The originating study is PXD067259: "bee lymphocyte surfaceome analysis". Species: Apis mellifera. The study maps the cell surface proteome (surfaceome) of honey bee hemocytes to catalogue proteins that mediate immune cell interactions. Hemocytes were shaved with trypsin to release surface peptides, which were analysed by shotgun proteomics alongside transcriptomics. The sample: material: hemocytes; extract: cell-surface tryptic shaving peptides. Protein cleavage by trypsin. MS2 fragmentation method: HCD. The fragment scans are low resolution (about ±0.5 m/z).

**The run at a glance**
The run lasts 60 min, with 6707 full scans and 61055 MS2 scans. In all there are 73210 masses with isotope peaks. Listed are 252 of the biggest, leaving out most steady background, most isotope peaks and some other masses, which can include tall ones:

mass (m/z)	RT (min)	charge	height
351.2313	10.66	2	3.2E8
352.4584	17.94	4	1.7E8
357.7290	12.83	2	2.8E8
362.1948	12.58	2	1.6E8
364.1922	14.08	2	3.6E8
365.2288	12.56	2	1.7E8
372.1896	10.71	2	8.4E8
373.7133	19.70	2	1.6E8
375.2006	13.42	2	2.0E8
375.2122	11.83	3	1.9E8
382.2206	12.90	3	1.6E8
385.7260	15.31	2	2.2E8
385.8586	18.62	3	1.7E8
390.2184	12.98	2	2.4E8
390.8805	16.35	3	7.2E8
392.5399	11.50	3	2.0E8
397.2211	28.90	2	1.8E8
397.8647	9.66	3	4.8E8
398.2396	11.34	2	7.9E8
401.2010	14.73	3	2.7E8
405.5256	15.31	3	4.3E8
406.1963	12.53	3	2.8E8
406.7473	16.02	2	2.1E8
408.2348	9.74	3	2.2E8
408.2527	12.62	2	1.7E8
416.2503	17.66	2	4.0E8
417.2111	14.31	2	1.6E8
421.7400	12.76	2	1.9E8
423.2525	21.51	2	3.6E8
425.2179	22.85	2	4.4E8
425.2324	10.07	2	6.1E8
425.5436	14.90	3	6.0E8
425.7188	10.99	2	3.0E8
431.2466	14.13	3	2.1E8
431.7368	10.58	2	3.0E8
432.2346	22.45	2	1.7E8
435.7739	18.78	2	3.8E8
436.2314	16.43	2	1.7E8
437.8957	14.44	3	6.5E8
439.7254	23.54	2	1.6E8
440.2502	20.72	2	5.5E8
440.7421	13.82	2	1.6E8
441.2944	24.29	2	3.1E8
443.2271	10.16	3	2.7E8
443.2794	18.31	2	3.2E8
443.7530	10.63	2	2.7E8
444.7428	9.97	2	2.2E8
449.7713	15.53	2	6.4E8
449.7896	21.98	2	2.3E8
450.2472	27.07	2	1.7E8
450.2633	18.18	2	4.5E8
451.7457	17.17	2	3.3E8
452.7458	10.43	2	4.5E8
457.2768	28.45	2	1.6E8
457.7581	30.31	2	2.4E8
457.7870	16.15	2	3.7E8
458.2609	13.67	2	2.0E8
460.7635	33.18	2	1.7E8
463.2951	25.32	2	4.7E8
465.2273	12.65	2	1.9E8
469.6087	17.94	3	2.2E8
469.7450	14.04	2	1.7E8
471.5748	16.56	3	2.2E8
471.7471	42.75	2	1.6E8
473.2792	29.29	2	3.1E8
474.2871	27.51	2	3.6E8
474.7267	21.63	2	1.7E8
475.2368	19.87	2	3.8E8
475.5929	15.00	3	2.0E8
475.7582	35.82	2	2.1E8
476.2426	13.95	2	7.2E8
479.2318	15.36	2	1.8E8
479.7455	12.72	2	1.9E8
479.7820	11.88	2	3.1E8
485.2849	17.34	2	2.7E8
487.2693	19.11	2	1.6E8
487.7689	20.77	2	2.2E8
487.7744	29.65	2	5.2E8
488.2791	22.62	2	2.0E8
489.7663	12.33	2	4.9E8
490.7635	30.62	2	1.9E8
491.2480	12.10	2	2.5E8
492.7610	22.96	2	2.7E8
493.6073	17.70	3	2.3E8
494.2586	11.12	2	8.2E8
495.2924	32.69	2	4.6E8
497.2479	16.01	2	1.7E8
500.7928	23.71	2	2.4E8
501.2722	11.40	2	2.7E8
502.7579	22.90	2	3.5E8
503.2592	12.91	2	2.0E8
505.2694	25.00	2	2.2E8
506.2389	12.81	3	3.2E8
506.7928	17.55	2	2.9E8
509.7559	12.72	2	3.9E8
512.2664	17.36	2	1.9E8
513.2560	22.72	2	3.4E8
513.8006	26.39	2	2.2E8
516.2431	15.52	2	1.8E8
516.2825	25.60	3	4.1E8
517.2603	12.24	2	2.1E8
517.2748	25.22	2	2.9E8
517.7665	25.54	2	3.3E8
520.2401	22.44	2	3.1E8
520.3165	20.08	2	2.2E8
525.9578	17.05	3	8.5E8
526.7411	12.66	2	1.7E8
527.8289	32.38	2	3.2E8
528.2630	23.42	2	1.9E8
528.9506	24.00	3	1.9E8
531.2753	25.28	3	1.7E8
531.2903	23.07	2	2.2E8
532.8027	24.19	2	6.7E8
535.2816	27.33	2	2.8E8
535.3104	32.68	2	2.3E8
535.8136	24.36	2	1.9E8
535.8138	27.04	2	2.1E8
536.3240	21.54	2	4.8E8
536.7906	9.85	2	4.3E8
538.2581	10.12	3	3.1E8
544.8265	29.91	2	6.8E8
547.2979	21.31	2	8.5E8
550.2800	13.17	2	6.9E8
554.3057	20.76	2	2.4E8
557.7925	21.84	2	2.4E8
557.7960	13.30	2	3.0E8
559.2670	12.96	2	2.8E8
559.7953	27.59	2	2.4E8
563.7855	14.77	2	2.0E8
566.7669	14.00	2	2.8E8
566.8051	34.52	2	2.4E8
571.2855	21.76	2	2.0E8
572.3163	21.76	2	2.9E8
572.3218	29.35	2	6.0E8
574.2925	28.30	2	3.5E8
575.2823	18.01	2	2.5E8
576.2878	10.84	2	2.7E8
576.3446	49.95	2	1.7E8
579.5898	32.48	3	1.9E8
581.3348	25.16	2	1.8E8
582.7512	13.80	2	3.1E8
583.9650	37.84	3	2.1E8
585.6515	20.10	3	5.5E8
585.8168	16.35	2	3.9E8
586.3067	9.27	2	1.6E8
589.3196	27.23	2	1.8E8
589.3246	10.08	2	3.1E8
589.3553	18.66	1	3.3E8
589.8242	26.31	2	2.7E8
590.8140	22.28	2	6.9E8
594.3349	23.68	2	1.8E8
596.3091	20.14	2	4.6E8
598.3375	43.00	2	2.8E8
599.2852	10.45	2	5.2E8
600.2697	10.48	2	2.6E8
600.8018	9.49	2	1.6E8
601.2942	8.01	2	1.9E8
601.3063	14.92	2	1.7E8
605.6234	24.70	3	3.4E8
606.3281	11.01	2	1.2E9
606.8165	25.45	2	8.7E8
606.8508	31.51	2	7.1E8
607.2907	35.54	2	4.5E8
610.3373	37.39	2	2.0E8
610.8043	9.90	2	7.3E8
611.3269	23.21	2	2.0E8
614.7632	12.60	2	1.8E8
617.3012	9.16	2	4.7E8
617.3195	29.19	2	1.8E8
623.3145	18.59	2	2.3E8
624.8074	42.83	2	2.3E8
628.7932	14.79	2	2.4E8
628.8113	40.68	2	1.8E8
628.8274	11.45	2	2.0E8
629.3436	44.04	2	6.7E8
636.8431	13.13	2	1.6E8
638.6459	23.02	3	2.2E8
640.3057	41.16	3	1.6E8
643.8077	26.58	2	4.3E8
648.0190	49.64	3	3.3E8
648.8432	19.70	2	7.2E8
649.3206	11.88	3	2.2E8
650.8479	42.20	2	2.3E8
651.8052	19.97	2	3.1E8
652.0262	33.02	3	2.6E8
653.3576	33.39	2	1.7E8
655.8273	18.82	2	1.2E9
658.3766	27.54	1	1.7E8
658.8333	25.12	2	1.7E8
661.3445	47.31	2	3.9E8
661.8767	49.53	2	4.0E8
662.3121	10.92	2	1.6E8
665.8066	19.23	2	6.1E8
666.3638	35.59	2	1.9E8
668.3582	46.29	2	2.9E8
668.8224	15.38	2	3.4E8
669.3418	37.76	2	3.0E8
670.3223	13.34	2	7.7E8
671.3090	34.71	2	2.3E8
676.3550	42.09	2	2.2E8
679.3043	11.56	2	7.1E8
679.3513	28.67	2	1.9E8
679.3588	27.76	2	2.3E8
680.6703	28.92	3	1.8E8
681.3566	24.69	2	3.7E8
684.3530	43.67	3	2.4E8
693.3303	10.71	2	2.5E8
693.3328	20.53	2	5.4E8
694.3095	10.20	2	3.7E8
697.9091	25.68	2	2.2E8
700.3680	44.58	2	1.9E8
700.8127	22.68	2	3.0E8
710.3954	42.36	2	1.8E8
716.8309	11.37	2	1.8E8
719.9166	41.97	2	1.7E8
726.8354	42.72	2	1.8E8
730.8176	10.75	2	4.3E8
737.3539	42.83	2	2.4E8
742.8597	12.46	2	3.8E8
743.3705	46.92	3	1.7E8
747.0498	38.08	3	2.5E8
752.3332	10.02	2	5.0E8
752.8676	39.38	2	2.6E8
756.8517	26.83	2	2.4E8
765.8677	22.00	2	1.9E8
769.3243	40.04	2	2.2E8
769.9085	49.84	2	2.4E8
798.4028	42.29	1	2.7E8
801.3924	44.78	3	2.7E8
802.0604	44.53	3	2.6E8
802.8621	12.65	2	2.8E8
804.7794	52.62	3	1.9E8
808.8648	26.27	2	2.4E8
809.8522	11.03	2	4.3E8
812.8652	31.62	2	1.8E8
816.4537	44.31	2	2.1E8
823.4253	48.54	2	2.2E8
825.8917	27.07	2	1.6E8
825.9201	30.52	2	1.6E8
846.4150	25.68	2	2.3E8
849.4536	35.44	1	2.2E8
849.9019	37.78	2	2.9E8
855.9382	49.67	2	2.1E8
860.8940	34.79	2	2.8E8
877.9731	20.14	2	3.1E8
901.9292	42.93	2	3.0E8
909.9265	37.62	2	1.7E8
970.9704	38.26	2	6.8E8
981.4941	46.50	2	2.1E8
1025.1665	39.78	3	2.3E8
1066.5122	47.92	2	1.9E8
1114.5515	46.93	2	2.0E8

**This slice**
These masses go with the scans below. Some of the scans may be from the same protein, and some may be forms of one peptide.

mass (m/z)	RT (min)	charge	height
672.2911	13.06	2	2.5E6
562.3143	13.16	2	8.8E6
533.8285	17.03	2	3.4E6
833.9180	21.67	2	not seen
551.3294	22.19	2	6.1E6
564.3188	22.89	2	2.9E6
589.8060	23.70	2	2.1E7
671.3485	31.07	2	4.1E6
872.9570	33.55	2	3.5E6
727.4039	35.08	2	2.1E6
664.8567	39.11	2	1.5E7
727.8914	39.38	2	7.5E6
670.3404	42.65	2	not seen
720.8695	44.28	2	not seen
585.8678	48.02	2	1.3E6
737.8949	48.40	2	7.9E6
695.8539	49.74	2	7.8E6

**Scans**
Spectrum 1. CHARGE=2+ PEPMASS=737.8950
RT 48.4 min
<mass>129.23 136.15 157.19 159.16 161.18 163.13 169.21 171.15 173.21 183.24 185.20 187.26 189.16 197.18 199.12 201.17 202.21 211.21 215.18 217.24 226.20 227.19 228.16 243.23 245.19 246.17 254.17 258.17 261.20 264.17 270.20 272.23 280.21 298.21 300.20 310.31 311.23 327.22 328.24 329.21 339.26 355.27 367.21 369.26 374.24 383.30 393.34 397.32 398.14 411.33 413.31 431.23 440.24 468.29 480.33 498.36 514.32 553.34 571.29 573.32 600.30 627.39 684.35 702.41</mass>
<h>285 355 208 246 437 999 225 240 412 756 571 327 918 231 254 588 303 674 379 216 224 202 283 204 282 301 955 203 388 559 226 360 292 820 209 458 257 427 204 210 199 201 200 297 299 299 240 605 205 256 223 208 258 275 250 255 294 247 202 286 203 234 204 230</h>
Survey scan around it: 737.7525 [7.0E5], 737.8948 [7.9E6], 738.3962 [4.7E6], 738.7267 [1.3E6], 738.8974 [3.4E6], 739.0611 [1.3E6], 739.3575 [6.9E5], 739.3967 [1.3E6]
Top hit: GTLMELGISPIVTSG
Certainty: likely, 80%
Protein: Protein transport protein Sec61 subunit alpha (LOC725571, A0A7M7GU49), if the peptide is right
Assigned peaks: {"163.13": "y2", "264.17": "y3", "573.32": "y6", "159.16": "b2", "272.23": "b3", "702.41": "b7", "254.17": "b3-18", "514.32": "b5-18", "627.39": "b6-18", "684.35": "b7-18"}

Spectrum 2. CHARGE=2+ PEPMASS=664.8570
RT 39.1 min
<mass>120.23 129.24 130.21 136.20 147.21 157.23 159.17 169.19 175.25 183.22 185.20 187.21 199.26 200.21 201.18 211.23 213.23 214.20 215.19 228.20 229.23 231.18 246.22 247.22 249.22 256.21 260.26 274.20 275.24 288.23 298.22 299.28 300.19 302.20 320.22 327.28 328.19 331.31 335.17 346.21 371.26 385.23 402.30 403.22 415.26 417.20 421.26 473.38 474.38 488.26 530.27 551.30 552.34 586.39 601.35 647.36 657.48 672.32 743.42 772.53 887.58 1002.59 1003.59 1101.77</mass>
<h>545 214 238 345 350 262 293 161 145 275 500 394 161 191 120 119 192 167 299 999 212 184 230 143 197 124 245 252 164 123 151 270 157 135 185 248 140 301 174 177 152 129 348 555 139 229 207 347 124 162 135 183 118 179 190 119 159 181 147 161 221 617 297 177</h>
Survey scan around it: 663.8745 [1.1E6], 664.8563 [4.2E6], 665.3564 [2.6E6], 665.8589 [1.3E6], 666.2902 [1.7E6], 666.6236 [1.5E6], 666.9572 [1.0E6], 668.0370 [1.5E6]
Top hit: GGLVDDDALAAALK
Certainty: near certain, 99%
Protein: C-terminal-binding protein isoform X1 (409158, A0A7M7R518)
Assigned peaks: {"147.21": "y1", "260.26": "y2", "331.31": "y3", "402.30": "y4", "473.38": "y5", "586.39": "y6", "657.48": "y7", "772.53": "y8", "887.58": "y9", "1002.59": "y10", "1101.77": "y11", "228.20": "b3", "327.28": "b4", "672.32": "b7", "743.42": "b8", "129.24": "y1-18", "200.21": "a3", "299.28": "a4", "474.38": "y5 isotope", "1003.59": "y10 isotope"}

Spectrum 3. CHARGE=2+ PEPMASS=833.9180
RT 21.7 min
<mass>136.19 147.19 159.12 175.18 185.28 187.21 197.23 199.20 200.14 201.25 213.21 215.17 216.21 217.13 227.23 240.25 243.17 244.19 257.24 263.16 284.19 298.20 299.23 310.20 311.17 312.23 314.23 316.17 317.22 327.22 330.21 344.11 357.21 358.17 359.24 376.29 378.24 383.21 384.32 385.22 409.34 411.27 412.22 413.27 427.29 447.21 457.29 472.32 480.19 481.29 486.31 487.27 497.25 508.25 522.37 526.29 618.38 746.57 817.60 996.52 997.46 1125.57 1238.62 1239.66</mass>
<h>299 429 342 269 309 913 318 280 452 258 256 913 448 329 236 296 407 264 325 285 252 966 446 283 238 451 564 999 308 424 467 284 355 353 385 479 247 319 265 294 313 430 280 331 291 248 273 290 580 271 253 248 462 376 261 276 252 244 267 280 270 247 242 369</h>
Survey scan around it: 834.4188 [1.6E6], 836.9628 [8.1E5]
Top hit: VDTILEYSQNQQTK
Certainty: near certain, 99%
Protein: Exportin-1 (413018, A0A7M7GZ26)
Assigned peaks: {"147.19": "y1", "376.29": "y3", "618.38": "y5", "746.57": "y6", "996.52": "y8", "1125.57": "y9", "1238.62": "y10", "215.17": "b2", "316.17": "b3", "486.31": "y4-18", "197.23": "b2-18", "298.20": "b3-18", "411.27": "b4-18", "187.21": "a2", "136.19": "immonium Y"}

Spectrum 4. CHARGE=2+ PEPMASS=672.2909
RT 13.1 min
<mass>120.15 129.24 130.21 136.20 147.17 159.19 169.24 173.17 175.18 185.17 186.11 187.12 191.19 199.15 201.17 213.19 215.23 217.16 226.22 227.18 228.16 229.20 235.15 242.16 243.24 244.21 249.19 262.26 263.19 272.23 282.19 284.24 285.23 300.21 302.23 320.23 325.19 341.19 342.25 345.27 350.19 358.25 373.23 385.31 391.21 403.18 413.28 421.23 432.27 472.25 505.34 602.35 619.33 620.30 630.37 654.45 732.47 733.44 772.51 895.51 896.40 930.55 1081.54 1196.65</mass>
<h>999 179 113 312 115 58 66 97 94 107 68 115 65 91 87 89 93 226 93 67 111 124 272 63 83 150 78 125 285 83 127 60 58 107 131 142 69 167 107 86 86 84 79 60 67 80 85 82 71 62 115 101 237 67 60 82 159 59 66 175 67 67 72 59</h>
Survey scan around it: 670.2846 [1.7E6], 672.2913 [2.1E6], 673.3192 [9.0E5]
Top hit: FDGEYINNEDK
Certainty: near certain, 99%
Protein: Pre-mRNA-splicing factor CWC22 homolog (LOC724331, A0A7M7MWM6)
Assigned peaks: {"147.17": "y1", "262.26": "y2", "391.21": "y3", "505.34": "y4", "619.33": "y5", "732.47": "y6", "895.51": "y7", "1081.54": "y9", "1196.65": "y10", "263.19": "b2", "320.23": "b3", "129.24": "y1-18", "244.21": "y2-18", "373.23": "y3-18", "602.35": "y5-17", "302.23": "b3-18", "432.27": "b4-17", "235.15": "a2", "421.23": "a4", "136.20": "immonium Y", "620.30": "y5 isotope", "733.44": "y6 isotope", "896.40": "y7 isotope"}

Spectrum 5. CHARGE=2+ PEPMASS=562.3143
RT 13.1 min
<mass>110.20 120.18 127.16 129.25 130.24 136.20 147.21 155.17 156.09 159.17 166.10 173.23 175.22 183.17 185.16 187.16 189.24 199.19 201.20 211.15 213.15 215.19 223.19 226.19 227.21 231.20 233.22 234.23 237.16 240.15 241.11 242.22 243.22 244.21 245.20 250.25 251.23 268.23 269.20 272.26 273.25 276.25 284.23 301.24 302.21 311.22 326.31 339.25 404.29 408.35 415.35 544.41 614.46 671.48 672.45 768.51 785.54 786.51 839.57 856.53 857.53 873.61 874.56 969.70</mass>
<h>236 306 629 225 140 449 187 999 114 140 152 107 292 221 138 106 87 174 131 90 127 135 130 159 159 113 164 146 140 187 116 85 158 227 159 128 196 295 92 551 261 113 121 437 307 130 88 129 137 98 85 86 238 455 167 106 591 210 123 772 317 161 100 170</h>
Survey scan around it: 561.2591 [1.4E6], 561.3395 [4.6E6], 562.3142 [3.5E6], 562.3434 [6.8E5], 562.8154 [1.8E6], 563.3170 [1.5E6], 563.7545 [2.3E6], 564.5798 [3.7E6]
Top hit: GPIANGPIQTR
Certainty: near certain, 99%
Protein: C-terminal-binding protein isoform X1 (409158, A0A7M7R518)
Assigned peaks: {"175.22": "y1", "276.25": "y2", "404.29": "y3", "614.46": "y5", "671.48": "y6", "785.54": "y7", "856.53": "y8", "969.70": "y9", "155.17": "b2", "268.23": "b3", "339.25": "b4", "768.51": "y7-17", "839.57": "y8-17", "250.25": "b3-18", "127.16": "a2", "311.22": "a4", "672.45": "y6 isotope", "786.51": "y7 isotope", "857.53": "y8 isotope"}

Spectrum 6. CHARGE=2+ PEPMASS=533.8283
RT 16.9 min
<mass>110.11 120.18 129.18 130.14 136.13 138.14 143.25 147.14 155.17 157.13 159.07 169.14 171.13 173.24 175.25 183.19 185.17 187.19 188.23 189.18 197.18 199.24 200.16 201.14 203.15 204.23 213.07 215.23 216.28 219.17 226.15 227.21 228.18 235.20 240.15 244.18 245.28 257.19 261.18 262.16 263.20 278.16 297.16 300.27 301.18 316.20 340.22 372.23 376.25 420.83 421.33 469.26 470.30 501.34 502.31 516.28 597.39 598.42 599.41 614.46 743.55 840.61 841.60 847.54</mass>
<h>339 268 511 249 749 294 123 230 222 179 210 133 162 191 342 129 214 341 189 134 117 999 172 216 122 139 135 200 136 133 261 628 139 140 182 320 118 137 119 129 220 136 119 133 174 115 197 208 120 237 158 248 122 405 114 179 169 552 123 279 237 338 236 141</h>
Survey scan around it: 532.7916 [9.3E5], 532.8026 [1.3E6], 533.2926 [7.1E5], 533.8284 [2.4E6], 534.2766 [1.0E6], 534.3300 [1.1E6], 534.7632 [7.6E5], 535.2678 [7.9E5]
Top hit: ILPEIEKPK
Certainty: near certain, 99%
Protein: Protein transport protein Sec61 subunit alpha (LOC725571, A0A7M7GU49)
Assigned peaks: {"147.14": "y1", "244.18": "y2", "501.34": "y4", "614.46": "y5", "743.55": "y6", "840.61": "y7", "420.83": "y7^2", "227.21": "b2", "129.18": "y1-18", "226.15": "y2-18", "597.39": "y5-17", "199.24": "a2", "372.23": "y3 or y6^2", "502.31": "y4 isotope", "841.60": "y7 isotope"}

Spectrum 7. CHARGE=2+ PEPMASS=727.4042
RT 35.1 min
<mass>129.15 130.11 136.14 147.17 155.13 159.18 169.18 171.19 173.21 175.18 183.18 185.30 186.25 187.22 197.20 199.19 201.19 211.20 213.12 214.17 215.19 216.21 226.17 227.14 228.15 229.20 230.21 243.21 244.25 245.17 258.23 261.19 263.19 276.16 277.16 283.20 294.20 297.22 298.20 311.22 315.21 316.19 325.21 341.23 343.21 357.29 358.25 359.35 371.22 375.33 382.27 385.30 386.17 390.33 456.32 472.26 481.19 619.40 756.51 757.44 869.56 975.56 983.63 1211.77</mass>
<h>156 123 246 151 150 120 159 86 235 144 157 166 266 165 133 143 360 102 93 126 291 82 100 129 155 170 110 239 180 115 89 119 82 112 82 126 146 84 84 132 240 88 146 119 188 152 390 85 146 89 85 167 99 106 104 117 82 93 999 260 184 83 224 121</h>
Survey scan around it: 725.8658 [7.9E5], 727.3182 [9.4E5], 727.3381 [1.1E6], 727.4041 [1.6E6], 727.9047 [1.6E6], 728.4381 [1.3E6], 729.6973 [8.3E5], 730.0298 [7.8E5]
Top hit: LEDLNLPNAVVTR
Certainty: near certain, 98%
Protein: DNA polymerase epsilon subunit 3 (726923, A0A7M7M124)
Assigned peaks: {"175.18": "y1", "276.16": "y2", "375.33": "y3", "756.51": "y7", "869.56": "y8", "983.63": "y9", "1211.77": "y11", "243.21": "b2", "358.25": "b3", "258.23": "y2-18", "357.29": "y3-18", "456.32": "y4-18", "215.19": "a2", "359.35": "b3 isotope", "757.44": "y7 isotope"}

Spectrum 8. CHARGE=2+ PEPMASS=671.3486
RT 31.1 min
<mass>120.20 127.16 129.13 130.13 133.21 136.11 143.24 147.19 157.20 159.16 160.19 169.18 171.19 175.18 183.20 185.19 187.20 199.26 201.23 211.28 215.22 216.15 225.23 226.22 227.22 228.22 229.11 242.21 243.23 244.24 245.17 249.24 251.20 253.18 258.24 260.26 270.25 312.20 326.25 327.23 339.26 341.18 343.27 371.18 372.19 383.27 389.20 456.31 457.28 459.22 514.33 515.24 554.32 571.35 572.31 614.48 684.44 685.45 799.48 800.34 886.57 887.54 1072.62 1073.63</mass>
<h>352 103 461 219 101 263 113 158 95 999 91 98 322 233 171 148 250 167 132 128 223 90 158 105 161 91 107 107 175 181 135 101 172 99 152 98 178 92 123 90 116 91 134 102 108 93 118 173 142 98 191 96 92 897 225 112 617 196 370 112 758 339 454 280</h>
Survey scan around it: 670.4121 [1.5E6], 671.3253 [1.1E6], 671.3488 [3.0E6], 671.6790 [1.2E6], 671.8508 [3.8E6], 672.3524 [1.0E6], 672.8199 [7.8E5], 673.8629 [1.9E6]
Top hit: LGVWSDIGGGGPAR
Certainty: near certain, 99%
Protein: Protein transport protein Sec61 subunit alpha (LOC725571, A0A7M7GU49)
Assigned peaks: {"175.18": "y1", "343.27": "y3", "457.28": "y5", "514.33": "y6", "571.35": "y7", "684.44": "y8", "799.48": "y9", "886.57": "y10", "1072.62": "y11", "171.19": "b2", "270.25": "b3", "456.31": "b4", "157.20": "y1-18", "326.25": "y3-17", "383.27": "y4-17", "554.32": "y7-17", "143.24": "a2", "242.21": "a3", "159.16": "immonium W", "572.31": "y7 isotope", "685.45": "y8 isotope", "800.34": "y9 isotope", "887.54": "y10 isotope", "1073.63": "y11 isotope"}

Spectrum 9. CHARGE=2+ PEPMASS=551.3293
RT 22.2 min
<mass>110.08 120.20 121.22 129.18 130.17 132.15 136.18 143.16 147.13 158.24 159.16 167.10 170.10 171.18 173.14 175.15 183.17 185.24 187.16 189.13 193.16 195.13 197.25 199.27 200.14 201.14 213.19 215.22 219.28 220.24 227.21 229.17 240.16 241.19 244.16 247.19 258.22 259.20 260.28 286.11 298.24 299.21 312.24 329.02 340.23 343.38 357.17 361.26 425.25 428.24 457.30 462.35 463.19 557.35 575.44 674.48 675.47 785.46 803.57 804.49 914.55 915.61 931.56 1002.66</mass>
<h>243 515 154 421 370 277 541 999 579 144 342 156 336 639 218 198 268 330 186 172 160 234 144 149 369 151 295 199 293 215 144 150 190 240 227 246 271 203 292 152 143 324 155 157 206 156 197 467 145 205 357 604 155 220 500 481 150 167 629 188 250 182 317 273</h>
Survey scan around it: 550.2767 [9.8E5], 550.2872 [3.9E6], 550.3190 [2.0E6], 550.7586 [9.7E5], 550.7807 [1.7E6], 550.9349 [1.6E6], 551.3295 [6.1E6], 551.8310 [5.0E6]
Top hit: VAQEVLTTLK
Certainty: near certain, 99%
Protein: Exportin-1 (413018, A0A7M7GZ26)
Assigned peaks: {"147.13": "y1", "260.28": "y2", "361.26": "y3", "462.35": "y4", "575.44": "y5", "674.48": "y6", "803.57": "y7", "931.56": "y8", "1002.66": "y9", "171.18": "b2", "299.21": "b3", "428.24": "b4", "129.18": "y1-18", "914.55": "y8-17", "143.16": "a2", "463.19": "y4 isotope", "675.47": "y6 isotope", "804.49": "y7 isotope", "915.61": "y8-17 isotope"}

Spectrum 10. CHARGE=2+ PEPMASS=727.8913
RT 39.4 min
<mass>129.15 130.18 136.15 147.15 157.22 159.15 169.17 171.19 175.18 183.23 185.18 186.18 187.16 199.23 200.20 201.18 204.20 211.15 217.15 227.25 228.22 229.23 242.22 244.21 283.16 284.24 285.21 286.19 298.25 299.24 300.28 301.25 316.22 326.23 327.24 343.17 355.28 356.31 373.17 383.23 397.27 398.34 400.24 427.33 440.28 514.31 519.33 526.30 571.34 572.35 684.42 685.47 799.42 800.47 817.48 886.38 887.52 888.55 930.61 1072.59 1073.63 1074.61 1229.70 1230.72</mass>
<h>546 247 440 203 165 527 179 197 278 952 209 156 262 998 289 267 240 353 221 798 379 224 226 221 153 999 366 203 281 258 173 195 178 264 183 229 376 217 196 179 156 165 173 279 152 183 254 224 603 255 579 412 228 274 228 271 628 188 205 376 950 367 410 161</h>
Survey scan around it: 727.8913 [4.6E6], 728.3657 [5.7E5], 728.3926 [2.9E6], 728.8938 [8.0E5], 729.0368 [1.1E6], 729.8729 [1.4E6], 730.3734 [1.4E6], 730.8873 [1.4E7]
Compared with scan 8, this peptide measures about 113.09 Da heavier. Shared peaks include scan 8's y1, y3, y6, y7, y8, y9, y10 and y11. Shifted by that mass: scan 8's b2 to 284.24 (b3 here).
Top hit: LLGVWSDIGGGGPAR
Certainty: near certain, 99%
Protein: Protein transport protein Sec61 subunit alpha (LOC725571, A0A7M7GU49)
Assigned peaks: {"175.18": "y1", "343.17": "y3", "400.24": "y4", "514.31": "y6", "571.34": "y7", "684.42": "y8", "799.42": "y9", "886.38": "y10", "1072.59": "y11", "227.25": "b2", "284.24": "b3", "157.22": "y1-18", "326.23": "y3-17", "440.28": "y5-17", "199.23": "a2", "355.28": "a4", "383.23": "b4 or y4-17", "159.15": "immonium W", "572.35": "y7 isotope"}

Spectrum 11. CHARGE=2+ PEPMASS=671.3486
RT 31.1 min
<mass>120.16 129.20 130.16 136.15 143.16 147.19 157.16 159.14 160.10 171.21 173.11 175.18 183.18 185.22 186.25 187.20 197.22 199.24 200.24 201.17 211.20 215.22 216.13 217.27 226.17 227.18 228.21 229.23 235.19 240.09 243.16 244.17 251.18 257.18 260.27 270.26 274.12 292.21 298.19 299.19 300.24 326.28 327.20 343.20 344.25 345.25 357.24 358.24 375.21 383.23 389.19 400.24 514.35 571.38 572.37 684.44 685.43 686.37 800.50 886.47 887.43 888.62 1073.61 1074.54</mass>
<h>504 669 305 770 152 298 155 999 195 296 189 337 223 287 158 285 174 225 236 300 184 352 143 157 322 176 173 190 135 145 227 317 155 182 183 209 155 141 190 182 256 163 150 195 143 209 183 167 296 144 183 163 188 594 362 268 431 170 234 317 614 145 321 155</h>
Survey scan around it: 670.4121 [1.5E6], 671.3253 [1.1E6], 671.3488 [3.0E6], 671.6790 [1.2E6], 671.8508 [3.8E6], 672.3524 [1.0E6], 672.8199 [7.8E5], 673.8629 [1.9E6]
Same precursor as scan 8 and at about the same time. Shared peaks include scan 8's b2, b3, y1, y3, y6, y7, y8 and y10.
Top hit: LGVWSDIGGGGPAR
Certainty: near certain, 99%
Protein: Protein transport protein Sec61 subunit alpha (LOC725571, A0A7M7GU49)
Assigned peaks: {"175.18": "y1", "343.20": "y3", "400.24": "y4", "514.35": "y6", "571.38": "y7", "684.44": "y8", "886.47": "y10", "171.21": "b2", "270.26": "b3", "157.16": "y1-18", "229.23": "y2-17", "326.28": "y3-17", "383.23": "y4-17", "143.16": "a2", "800.50": "a8", "159.14": "immonium W"}

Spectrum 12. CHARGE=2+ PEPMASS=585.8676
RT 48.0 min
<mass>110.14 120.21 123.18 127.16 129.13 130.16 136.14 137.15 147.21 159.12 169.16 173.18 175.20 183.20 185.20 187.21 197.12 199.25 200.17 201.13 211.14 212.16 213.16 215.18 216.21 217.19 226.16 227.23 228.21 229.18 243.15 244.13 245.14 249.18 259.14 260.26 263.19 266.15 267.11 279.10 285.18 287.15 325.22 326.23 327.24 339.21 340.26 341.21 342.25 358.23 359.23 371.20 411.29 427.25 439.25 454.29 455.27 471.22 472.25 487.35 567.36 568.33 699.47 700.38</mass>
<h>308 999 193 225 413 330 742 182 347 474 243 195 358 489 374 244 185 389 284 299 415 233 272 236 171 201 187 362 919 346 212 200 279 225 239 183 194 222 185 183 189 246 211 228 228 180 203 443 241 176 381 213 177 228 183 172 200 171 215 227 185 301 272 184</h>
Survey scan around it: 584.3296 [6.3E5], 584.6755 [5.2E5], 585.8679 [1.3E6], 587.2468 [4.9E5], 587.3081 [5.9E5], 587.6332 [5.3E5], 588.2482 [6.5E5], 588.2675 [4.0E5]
Top hit: LNMILVQVLK
Certainty: near certain, 98%
Protein: Exportin-1 (413018, A0A7M7GZ26)
Assigned peaks: {"147.21": "y1", "260.26": "y2", "487.35": "y4", "699.47": "y6", "228.21": "b2", "472.25": "b4", "129.13": "y1-18", "211.14": "b2-17", "454.29": "b4-18", "455.27": "b4-17", "567.36": "b5-18", "341.21": "b3-18 or y3-18", "359.23": "b3 or y3"}

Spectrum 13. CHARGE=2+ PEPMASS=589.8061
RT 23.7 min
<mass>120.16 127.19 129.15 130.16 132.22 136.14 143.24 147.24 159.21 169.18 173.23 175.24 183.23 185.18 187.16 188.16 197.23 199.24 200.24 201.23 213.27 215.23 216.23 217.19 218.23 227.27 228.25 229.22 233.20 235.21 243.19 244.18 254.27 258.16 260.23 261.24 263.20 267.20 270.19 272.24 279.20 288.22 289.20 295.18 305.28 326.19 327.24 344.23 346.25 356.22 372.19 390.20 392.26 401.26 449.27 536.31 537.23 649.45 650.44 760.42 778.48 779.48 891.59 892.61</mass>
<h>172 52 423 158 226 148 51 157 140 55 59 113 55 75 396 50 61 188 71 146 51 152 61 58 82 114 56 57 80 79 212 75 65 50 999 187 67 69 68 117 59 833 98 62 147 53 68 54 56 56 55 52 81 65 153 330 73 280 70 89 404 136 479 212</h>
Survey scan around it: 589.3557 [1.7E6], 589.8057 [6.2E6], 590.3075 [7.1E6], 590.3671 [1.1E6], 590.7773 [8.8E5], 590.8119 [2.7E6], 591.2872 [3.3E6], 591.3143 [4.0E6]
Top hit: TWIEISGSSAK
Certainty: near certain, 99%
Protein: Protein transport protein Sec61 subunit alpha (LOC725571, A0A7M7GU49)
Assigned peaks: {"147.24": "y1", "218.23": "y2", "305.28": "y3", "392.26": "y4", "449.27": "y5", "536.31": "y6", "649.45": "y7", "778.48": "y8", "891.59": "y9", "288.22": "b2", "401.26": "b3", "129.15": "y1-18", "201.23": "y2-17", "760.42": "y8-18", "270.19": "b2-18", "260.23": "a2", "159.21": "immonium W", "537.23": "y6 isotope", "650.44": "y7 isotope", "779.48": "y8 isotope", "892.61": "y9 isotope"}

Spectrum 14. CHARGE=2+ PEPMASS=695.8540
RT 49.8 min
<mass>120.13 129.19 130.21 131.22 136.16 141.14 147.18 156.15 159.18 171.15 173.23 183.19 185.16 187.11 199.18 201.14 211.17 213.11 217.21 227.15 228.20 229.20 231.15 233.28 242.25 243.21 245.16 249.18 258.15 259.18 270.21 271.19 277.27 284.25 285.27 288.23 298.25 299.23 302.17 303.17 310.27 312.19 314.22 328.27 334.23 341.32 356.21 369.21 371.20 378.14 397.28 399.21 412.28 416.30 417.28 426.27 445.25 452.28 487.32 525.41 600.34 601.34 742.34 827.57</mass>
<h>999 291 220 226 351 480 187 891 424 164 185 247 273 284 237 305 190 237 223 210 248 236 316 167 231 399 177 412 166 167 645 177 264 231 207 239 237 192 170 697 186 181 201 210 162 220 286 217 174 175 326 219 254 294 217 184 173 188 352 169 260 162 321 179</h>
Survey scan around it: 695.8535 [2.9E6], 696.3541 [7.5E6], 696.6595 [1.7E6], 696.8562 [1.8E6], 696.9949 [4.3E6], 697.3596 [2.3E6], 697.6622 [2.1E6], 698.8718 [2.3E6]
Top hit: GTEFEGAVIALFH
Certainty: near certain, 99%
Protein: Protein transport protein Sec61 subunit alpha (LOC725571, A0A7M7GU49)
Assigned peaks: {"156.15": "y1", "303.17": "y2", "416.30": "y3", "487.32": "y4", "600.34": "y5", "827.57": "y8", "159.18": "b2", "288.23": "b3", "141.14": "b2-18", "270.21": "b3-18", "131.22": "a2", "120.13": "immonium F"}

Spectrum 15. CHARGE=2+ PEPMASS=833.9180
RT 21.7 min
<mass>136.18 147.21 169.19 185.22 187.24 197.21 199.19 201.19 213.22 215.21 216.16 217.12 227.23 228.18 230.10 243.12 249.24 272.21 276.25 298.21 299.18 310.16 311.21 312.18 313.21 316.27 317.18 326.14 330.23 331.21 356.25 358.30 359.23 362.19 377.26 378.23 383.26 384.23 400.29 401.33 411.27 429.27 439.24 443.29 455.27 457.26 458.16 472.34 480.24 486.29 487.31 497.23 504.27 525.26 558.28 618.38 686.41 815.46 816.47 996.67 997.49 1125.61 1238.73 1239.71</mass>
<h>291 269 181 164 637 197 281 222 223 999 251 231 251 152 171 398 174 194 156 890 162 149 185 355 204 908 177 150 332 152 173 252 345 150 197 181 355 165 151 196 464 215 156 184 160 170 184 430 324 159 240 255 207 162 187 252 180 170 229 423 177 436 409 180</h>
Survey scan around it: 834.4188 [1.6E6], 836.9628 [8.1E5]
Same precursor as scan 3 and at about the same time. Shared peaks include scan 3's b2, b3, y1, y5, y8, y9 and y10.
Top hit: VDTILEYSQNQQTK
Certainty: near certain, 99%
Protein: Exportin-1 (413018, A0A7M7GZ26)
Assigned peaks: {"147.21": "y1", "504.27": "y4", "618.38": "y5", "996.67": "y8", "1125.61": "y9", "1238.73": "y10", "215.21": "b2", "316.27": "b3", "429.27": "b4", "358.30": "y3-18", "487.31": "y4-17", "815.46": "y7-18", "197.21": "b2-18", "298.21": "b3-18", "411.27": "b4-18", "187.24": "a2", "401.33": "a4", "816.47": "b7-18 or y7-17", "136.18": "immonium Y", "997.49": "y8 isotope", "1239.71": "y10 isotope"}

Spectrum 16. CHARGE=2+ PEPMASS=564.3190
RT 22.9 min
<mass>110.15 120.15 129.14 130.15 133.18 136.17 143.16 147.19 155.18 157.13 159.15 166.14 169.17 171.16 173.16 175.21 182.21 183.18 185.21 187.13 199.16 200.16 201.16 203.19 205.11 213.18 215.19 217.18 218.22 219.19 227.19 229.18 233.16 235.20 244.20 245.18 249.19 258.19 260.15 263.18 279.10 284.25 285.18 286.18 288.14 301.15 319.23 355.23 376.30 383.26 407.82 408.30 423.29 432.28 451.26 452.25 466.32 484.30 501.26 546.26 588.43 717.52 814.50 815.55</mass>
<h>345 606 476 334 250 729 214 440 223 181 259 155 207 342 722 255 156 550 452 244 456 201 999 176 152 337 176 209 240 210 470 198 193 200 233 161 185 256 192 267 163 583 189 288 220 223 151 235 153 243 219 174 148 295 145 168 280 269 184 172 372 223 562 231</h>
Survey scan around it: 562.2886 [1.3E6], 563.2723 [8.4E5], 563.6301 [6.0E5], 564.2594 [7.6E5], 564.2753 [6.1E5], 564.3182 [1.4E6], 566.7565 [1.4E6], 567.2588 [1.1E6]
Top hit: EALPEGVTIAK
Certainty: near certain, 99%
Protein: DNA polymerase epsilon subunit 3 (726923, A0A7M7M124)
Assigned peaks: {"147.19": "y1", "218.22": "y2", "432.28": "y4", "588.43": "y6", "717.52": "y7", "814.50": "y8", "407.82": "y8^2", "201.16": "b2", "129.14": "y1-18", "183.18": "b2-18", "173.16": "a2", "286.18": "a3", "383.26": "a4", "815.55": "y8 isotope"}

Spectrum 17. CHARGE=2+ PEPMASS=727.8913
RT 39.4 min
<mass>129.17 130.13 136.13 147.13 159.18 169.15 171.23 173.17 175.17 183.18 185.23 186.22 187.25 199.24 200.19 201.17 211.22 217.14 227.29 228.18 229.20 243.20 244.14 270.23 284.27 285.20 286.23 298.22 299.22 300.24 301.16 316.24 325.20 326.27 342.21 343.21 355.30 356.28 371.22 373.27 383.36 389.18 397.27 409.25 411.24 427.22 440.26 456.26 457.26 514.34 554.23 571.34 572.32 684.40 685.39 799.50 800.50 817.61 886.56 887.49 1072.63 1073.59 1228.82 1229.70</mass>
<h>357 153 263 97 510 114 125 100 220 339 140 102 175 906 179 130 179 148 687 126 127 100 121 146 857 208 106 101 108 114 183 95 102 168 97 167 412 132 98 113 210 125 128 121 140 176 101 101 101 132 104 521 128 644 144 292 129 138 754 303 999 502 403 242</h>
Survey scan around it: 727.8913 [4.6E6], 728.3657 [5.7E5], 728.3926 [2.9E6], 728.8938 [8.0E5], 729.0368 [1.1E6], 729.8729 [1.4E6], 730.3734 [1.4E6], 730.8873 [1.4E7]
Same precursor as scan 10 and at about the same time. Recurring here: that scan's y1, y3, y6, y7, y8, y9, y10 and y11.
Top hit: LLGVWSDIGGGGPAR
Certainty: near certain, 99%
Protein: Protein transport protein Sec61 subunit alpha (LOC725571, A0A7M7GU49)
Assigned peaks: {"175.17": "y1", "343.21": "y3", "457.26": "y5", "514.34": "y6", "571.34": "y7", "684.40": "y8", "799.50": "y9", "886.56": "y10", "1072.63": "y11", "1228.82": "y13", "227.29": "b2", "284.27": "b3", "383.36": "b4", "229.20": "y2-17", "325.20": "y3-18", "326.27": "y3-17", "440.26": "y5-17", "199.24": "a2", "159.18": "immonium W", "572.32": "y7 isotope", "685.39": "y8 isotope", "800.50": "y9 isotope", "887.49": "y10 isotope", "1073.59": "y11 isotope", "1229.70": "y13 isotope"}

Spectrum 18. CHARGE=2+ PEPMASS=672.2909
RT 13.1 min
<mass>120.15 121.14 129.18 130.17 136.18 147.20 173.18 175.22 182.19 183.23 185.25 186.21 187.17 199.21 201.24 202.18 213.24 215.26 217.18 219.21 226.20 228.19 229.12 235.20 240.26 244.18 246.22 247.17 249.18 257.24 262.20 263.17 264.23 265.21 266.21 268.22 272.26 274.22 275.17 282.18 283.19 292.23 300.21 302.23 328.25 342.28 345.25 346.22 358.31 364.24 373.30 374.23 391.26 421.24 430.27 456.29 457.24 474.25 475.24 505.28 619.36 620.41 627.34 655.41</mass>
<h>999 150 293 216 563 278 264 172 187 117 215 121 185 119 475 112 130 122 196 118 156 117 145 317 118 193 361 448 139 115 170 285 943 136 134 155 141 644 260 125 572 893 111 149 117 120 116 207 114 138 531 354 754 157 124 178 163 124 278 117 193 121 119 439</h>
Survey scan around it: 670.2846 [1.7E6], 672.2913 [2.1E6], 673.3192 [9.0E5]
Same precursor as scan 4 and at about the same time. Shared peaks include that scan's b2, y1, y2, y3, y4 and y5.
Top hit: FDGEYINNEDK
Certainty: near certain, 99%
Protein: Pre-mRNA-splicing factor CWC22 homolog (LOC724331, A0A7M7MWM6)
Assigned peaks: {"147.20": "y1", "262.20": "y2", "391.26": "y3", "505.28": "y4", "619.36": "y5", "263.17": "b2", "129.18": "y1-18", "302.23": "b3-18", "235.20": "a2", "292.23": "a3", "421.24": "a4", "136.18": "immonium Y"}

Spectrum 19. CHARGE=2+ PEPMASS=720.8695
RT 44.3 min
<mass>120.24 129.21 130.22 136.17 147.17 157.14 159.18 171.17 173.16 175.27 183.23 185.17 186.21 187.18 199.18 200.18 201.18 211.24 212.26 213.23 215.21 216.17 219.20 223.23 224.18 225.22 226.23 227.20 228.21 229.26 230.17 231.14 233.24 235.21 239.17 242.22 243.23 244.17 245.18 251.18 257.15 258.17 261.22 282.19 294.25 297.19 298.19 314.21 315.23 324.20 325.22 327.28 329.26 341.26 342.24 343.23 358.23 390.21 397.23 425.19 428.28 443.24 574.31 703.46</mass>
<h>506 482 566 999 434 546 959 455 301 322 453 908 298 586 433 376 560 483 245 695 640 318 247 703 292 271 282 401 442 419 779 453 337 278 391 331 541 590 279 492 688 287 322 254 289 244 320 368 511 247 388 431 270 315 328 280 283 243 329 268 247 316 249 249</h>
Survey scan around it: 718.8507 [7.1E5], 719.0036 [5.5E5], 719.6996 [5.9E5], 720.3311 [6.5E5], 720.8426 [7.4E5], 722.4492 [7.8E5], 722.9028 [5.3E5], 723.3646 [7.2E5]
Top hit: VLNEAVGALMWHT
Certainty: near certain, 99%
Protein: C-terminal-binding protein isoform X1 (409158, A0A7M7R518)
Assigned peaks: {"120.24": "y1", "257.15": "y2", "443.24": "y3", "574.31": "y4", "213.23": "b2", "327.28": "b3", "425.19": "y3-18", "185.17": "a2", "428.28": "a4", "159.18": "immonium W"}

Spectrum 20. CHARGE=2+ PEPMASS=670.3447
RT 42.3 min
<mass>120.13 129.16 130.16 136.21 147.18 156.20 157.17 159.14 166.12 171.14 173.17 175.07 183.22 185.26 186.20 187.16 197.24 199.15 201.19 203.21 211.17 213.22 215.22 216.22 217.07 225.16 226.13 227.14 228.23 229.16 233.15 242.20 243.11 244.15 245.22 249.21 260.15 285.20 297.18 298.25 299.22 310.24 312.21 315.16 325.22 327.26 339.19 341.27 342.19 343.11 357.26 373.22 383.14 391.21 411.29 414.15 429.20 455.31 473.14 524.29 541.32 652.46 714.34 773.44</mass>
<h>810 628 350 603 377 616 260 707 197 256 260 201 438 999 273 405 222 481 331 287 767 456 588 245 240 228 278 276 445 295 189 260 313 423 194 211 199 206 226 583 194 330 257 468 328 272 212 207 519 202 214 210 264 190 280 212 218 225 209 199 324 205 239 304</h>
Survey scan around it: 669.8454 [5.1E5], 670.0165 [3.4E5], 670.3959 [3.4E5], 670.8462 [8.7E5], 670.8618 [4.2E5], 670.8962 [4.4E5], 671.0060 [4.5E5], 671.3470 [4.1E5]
Compared with scan 19, this peptide measures about 101.05 Da lighter. Shared peaks include that scan's b2 and b3. Moved by the same mass: scan 19's y2 to 156.20 (y1 here), y3 to 342.19 (y2 here), y4 to 473.14 (y3 here).
Top hit: VLNEAVGALMWH
Certainty: near certain, 99%
Protein: C-terminal-binding protein isoform X1 (409158, A0A7M7R518)
Assigned peaks: {"156.20": "y1", "342.19": "y2", "473.14": "y3", "714.34": "y6", "213.22": "b2", "327.26": "b3", "455.31": "y3-18", "310.24": "b3-17", "185.26": "a2", "159.14": "immonium W"}

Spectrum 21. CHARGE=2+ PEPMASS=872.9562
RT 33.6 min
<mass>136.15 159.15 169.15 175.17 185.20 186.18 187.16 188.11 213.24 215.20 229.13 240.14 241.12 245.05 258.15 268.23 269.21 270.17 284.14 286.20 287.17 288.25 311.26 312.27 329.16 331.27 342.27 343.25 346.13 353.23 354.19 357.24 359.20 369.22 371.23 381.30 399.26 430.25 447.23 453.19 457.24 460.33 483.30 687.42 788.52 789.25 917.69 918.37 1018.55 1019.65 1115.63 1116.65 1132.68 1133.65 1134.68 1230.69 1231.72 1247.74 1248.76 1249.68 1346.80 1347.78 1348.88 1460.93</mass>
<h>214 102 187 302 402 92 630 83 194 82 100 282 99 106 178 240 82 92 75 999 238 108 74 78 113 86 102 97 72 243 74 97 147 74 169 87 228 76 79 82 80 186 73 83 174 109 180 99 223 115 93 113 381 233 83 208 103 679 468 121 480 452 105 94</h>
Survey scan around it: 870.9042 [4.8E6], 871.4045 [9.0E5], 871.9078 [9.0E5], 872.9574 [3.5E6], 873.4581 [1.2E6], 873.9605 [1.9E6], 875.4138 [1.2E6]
Top hit: EGVIVDNTETNLTALR
Certainty: near certain, 99%
Protein: Pre-mRNA-splicing factor CWC22 homolog (LOC724331, A0A7M7MWM6)
Assigned peaks: {"175.17": "y1", "288.25": "y2", "359.20": "y3", "460.33": "y4", "687.42": "y6", "788.52": "y7", "917.69": "y8", "1018.55": "y9", "1132.68": "y10", "1247.74": "y11", "1346.80": "y12", "187.16": "b2", "286.20": "b3", "399.26": "b4", "270.17": "y2-18", "342.27": "y3-17", "1115.63": "y10-17", "1230.69": "y11-17", "169.15": "b2-18", "268.23": "b3-18", "381.30": "b4-18", "159.15": "a2", "258.15": "a3", "371.23": "a4", "1019.65": "y9 isotope", "1133.65": "y10 isotope", "1231.72": "y11-17 isotope", "1248.76": "y11 isotope", "1347.78": "y12 isotope"}

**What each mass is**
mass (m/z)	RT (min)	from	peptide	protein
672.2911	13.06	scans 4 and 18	FDGEYINNEDK	Pre-mRNA-splicing factor CWC22 homolog (A0A7M7MWM6)
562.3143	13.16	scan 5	GPIANGPIQTR	C-terminal-binding protein isoform X1 (A0A7M7R518)
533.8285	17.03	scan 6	ILPEIEKPK	Protein transport protein Sec61 subunit alpha (A0A7M7GU49)
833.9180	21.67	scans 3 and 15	VDTILEYSQNQQTK	Exportin-1 (A0A7M7GZ26)
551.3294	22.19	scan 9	VAQEVLTTLK	Exportin-1 (A0A7M7GZ26)
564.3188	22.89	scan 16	EALPEGVTIAK	DNA polymerase epsilon subunit 3 (A0A7M7M124)
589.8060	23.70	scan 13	TWIEISGSSAK	Protein transport protein Sec61 subunit alpha (A0A7M7GU49)
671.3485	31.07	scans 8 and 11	LGVWSDIGGGGPAR	Protein transport protein Sec61 subunit alpha (A0A7M7GU49)
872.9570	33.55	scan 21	EGVIVDNTETNLTALR	Pre-mRNA-splicing factor CWC22 homolog (A0A7M7MWM6)
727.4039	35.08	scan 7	LEDLNLPNAVVTR	DNA polymerase epsilon subunit 3 (A0A7M7M124)
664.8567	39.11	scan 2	GGLVDDDALAAALK	C-terminal-binding protein isoform X1 (A0A7M7R518)
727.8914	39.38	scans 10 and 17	LLGVWSDIGGGGPAR	Protein transport protein Sec61 subunit alpha (A0A7M7GU49)
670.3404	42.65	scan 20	VLNEAVGALMWH	C-terminal-binding protein isoform X1 (A0A7M7R518)
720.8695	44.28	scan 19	VLNEAVGALMWHT	C-terminal-binding protein isoform X1 (A0A7M7R518)
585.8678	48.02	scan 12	LNMILVQVLK	Exportin-1 (A0A7M7GZ26)
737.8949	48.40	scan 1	GTLMELGISPIVTSG (uncertain)	Protein transport protein Sec61 subunit alpha (A0A7M7GU49), if the peptide is right
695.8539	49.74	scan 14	GTEFEGAVIALFH	Protein transport protein Sec61 subunit alpha (A0A7M7GU49)

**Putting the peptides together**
- Scans 2, 5, 19 and 20: 4 peptides of C-terminal-binding protein isoform X1 (409158, A0A7M7R518). These scans cover residues 18-28, 67-79 and 268-281 of its 477 residues.
- Scans 3, 9, 12 and 15: 3 peptides of Exportin-1 (413018, A0A7M7GZ26). These scans cover residues 40-49, 58-71 and 125-134 of its 1062 residues.
- Scans 4, 18 and 21: 2 peptides of Pre-mRNA-splicing factor CWC22 homolog (LOC724331, A0A7M7MWM6). These scans cover residues 388-398 and 439-454 of its 738 residues.
- Scans 6, 8, 10, 11, 13, 14 and 17: 5 peptides of Protein transport protein Sec61 subunit alpha (LOC725571, A0A7M7GU49). These scans cover residues 15-23, 206-218, 320-334 and 378-388 of its 476 residues. Scan 1 may belong here too.
- Scans 7 and 16: 2 peptides of DNA polymerase epsilon subunit 3 (726923, A0A7M7M124). These scans cover residues 5-17 and 21-31 of its 129 residues.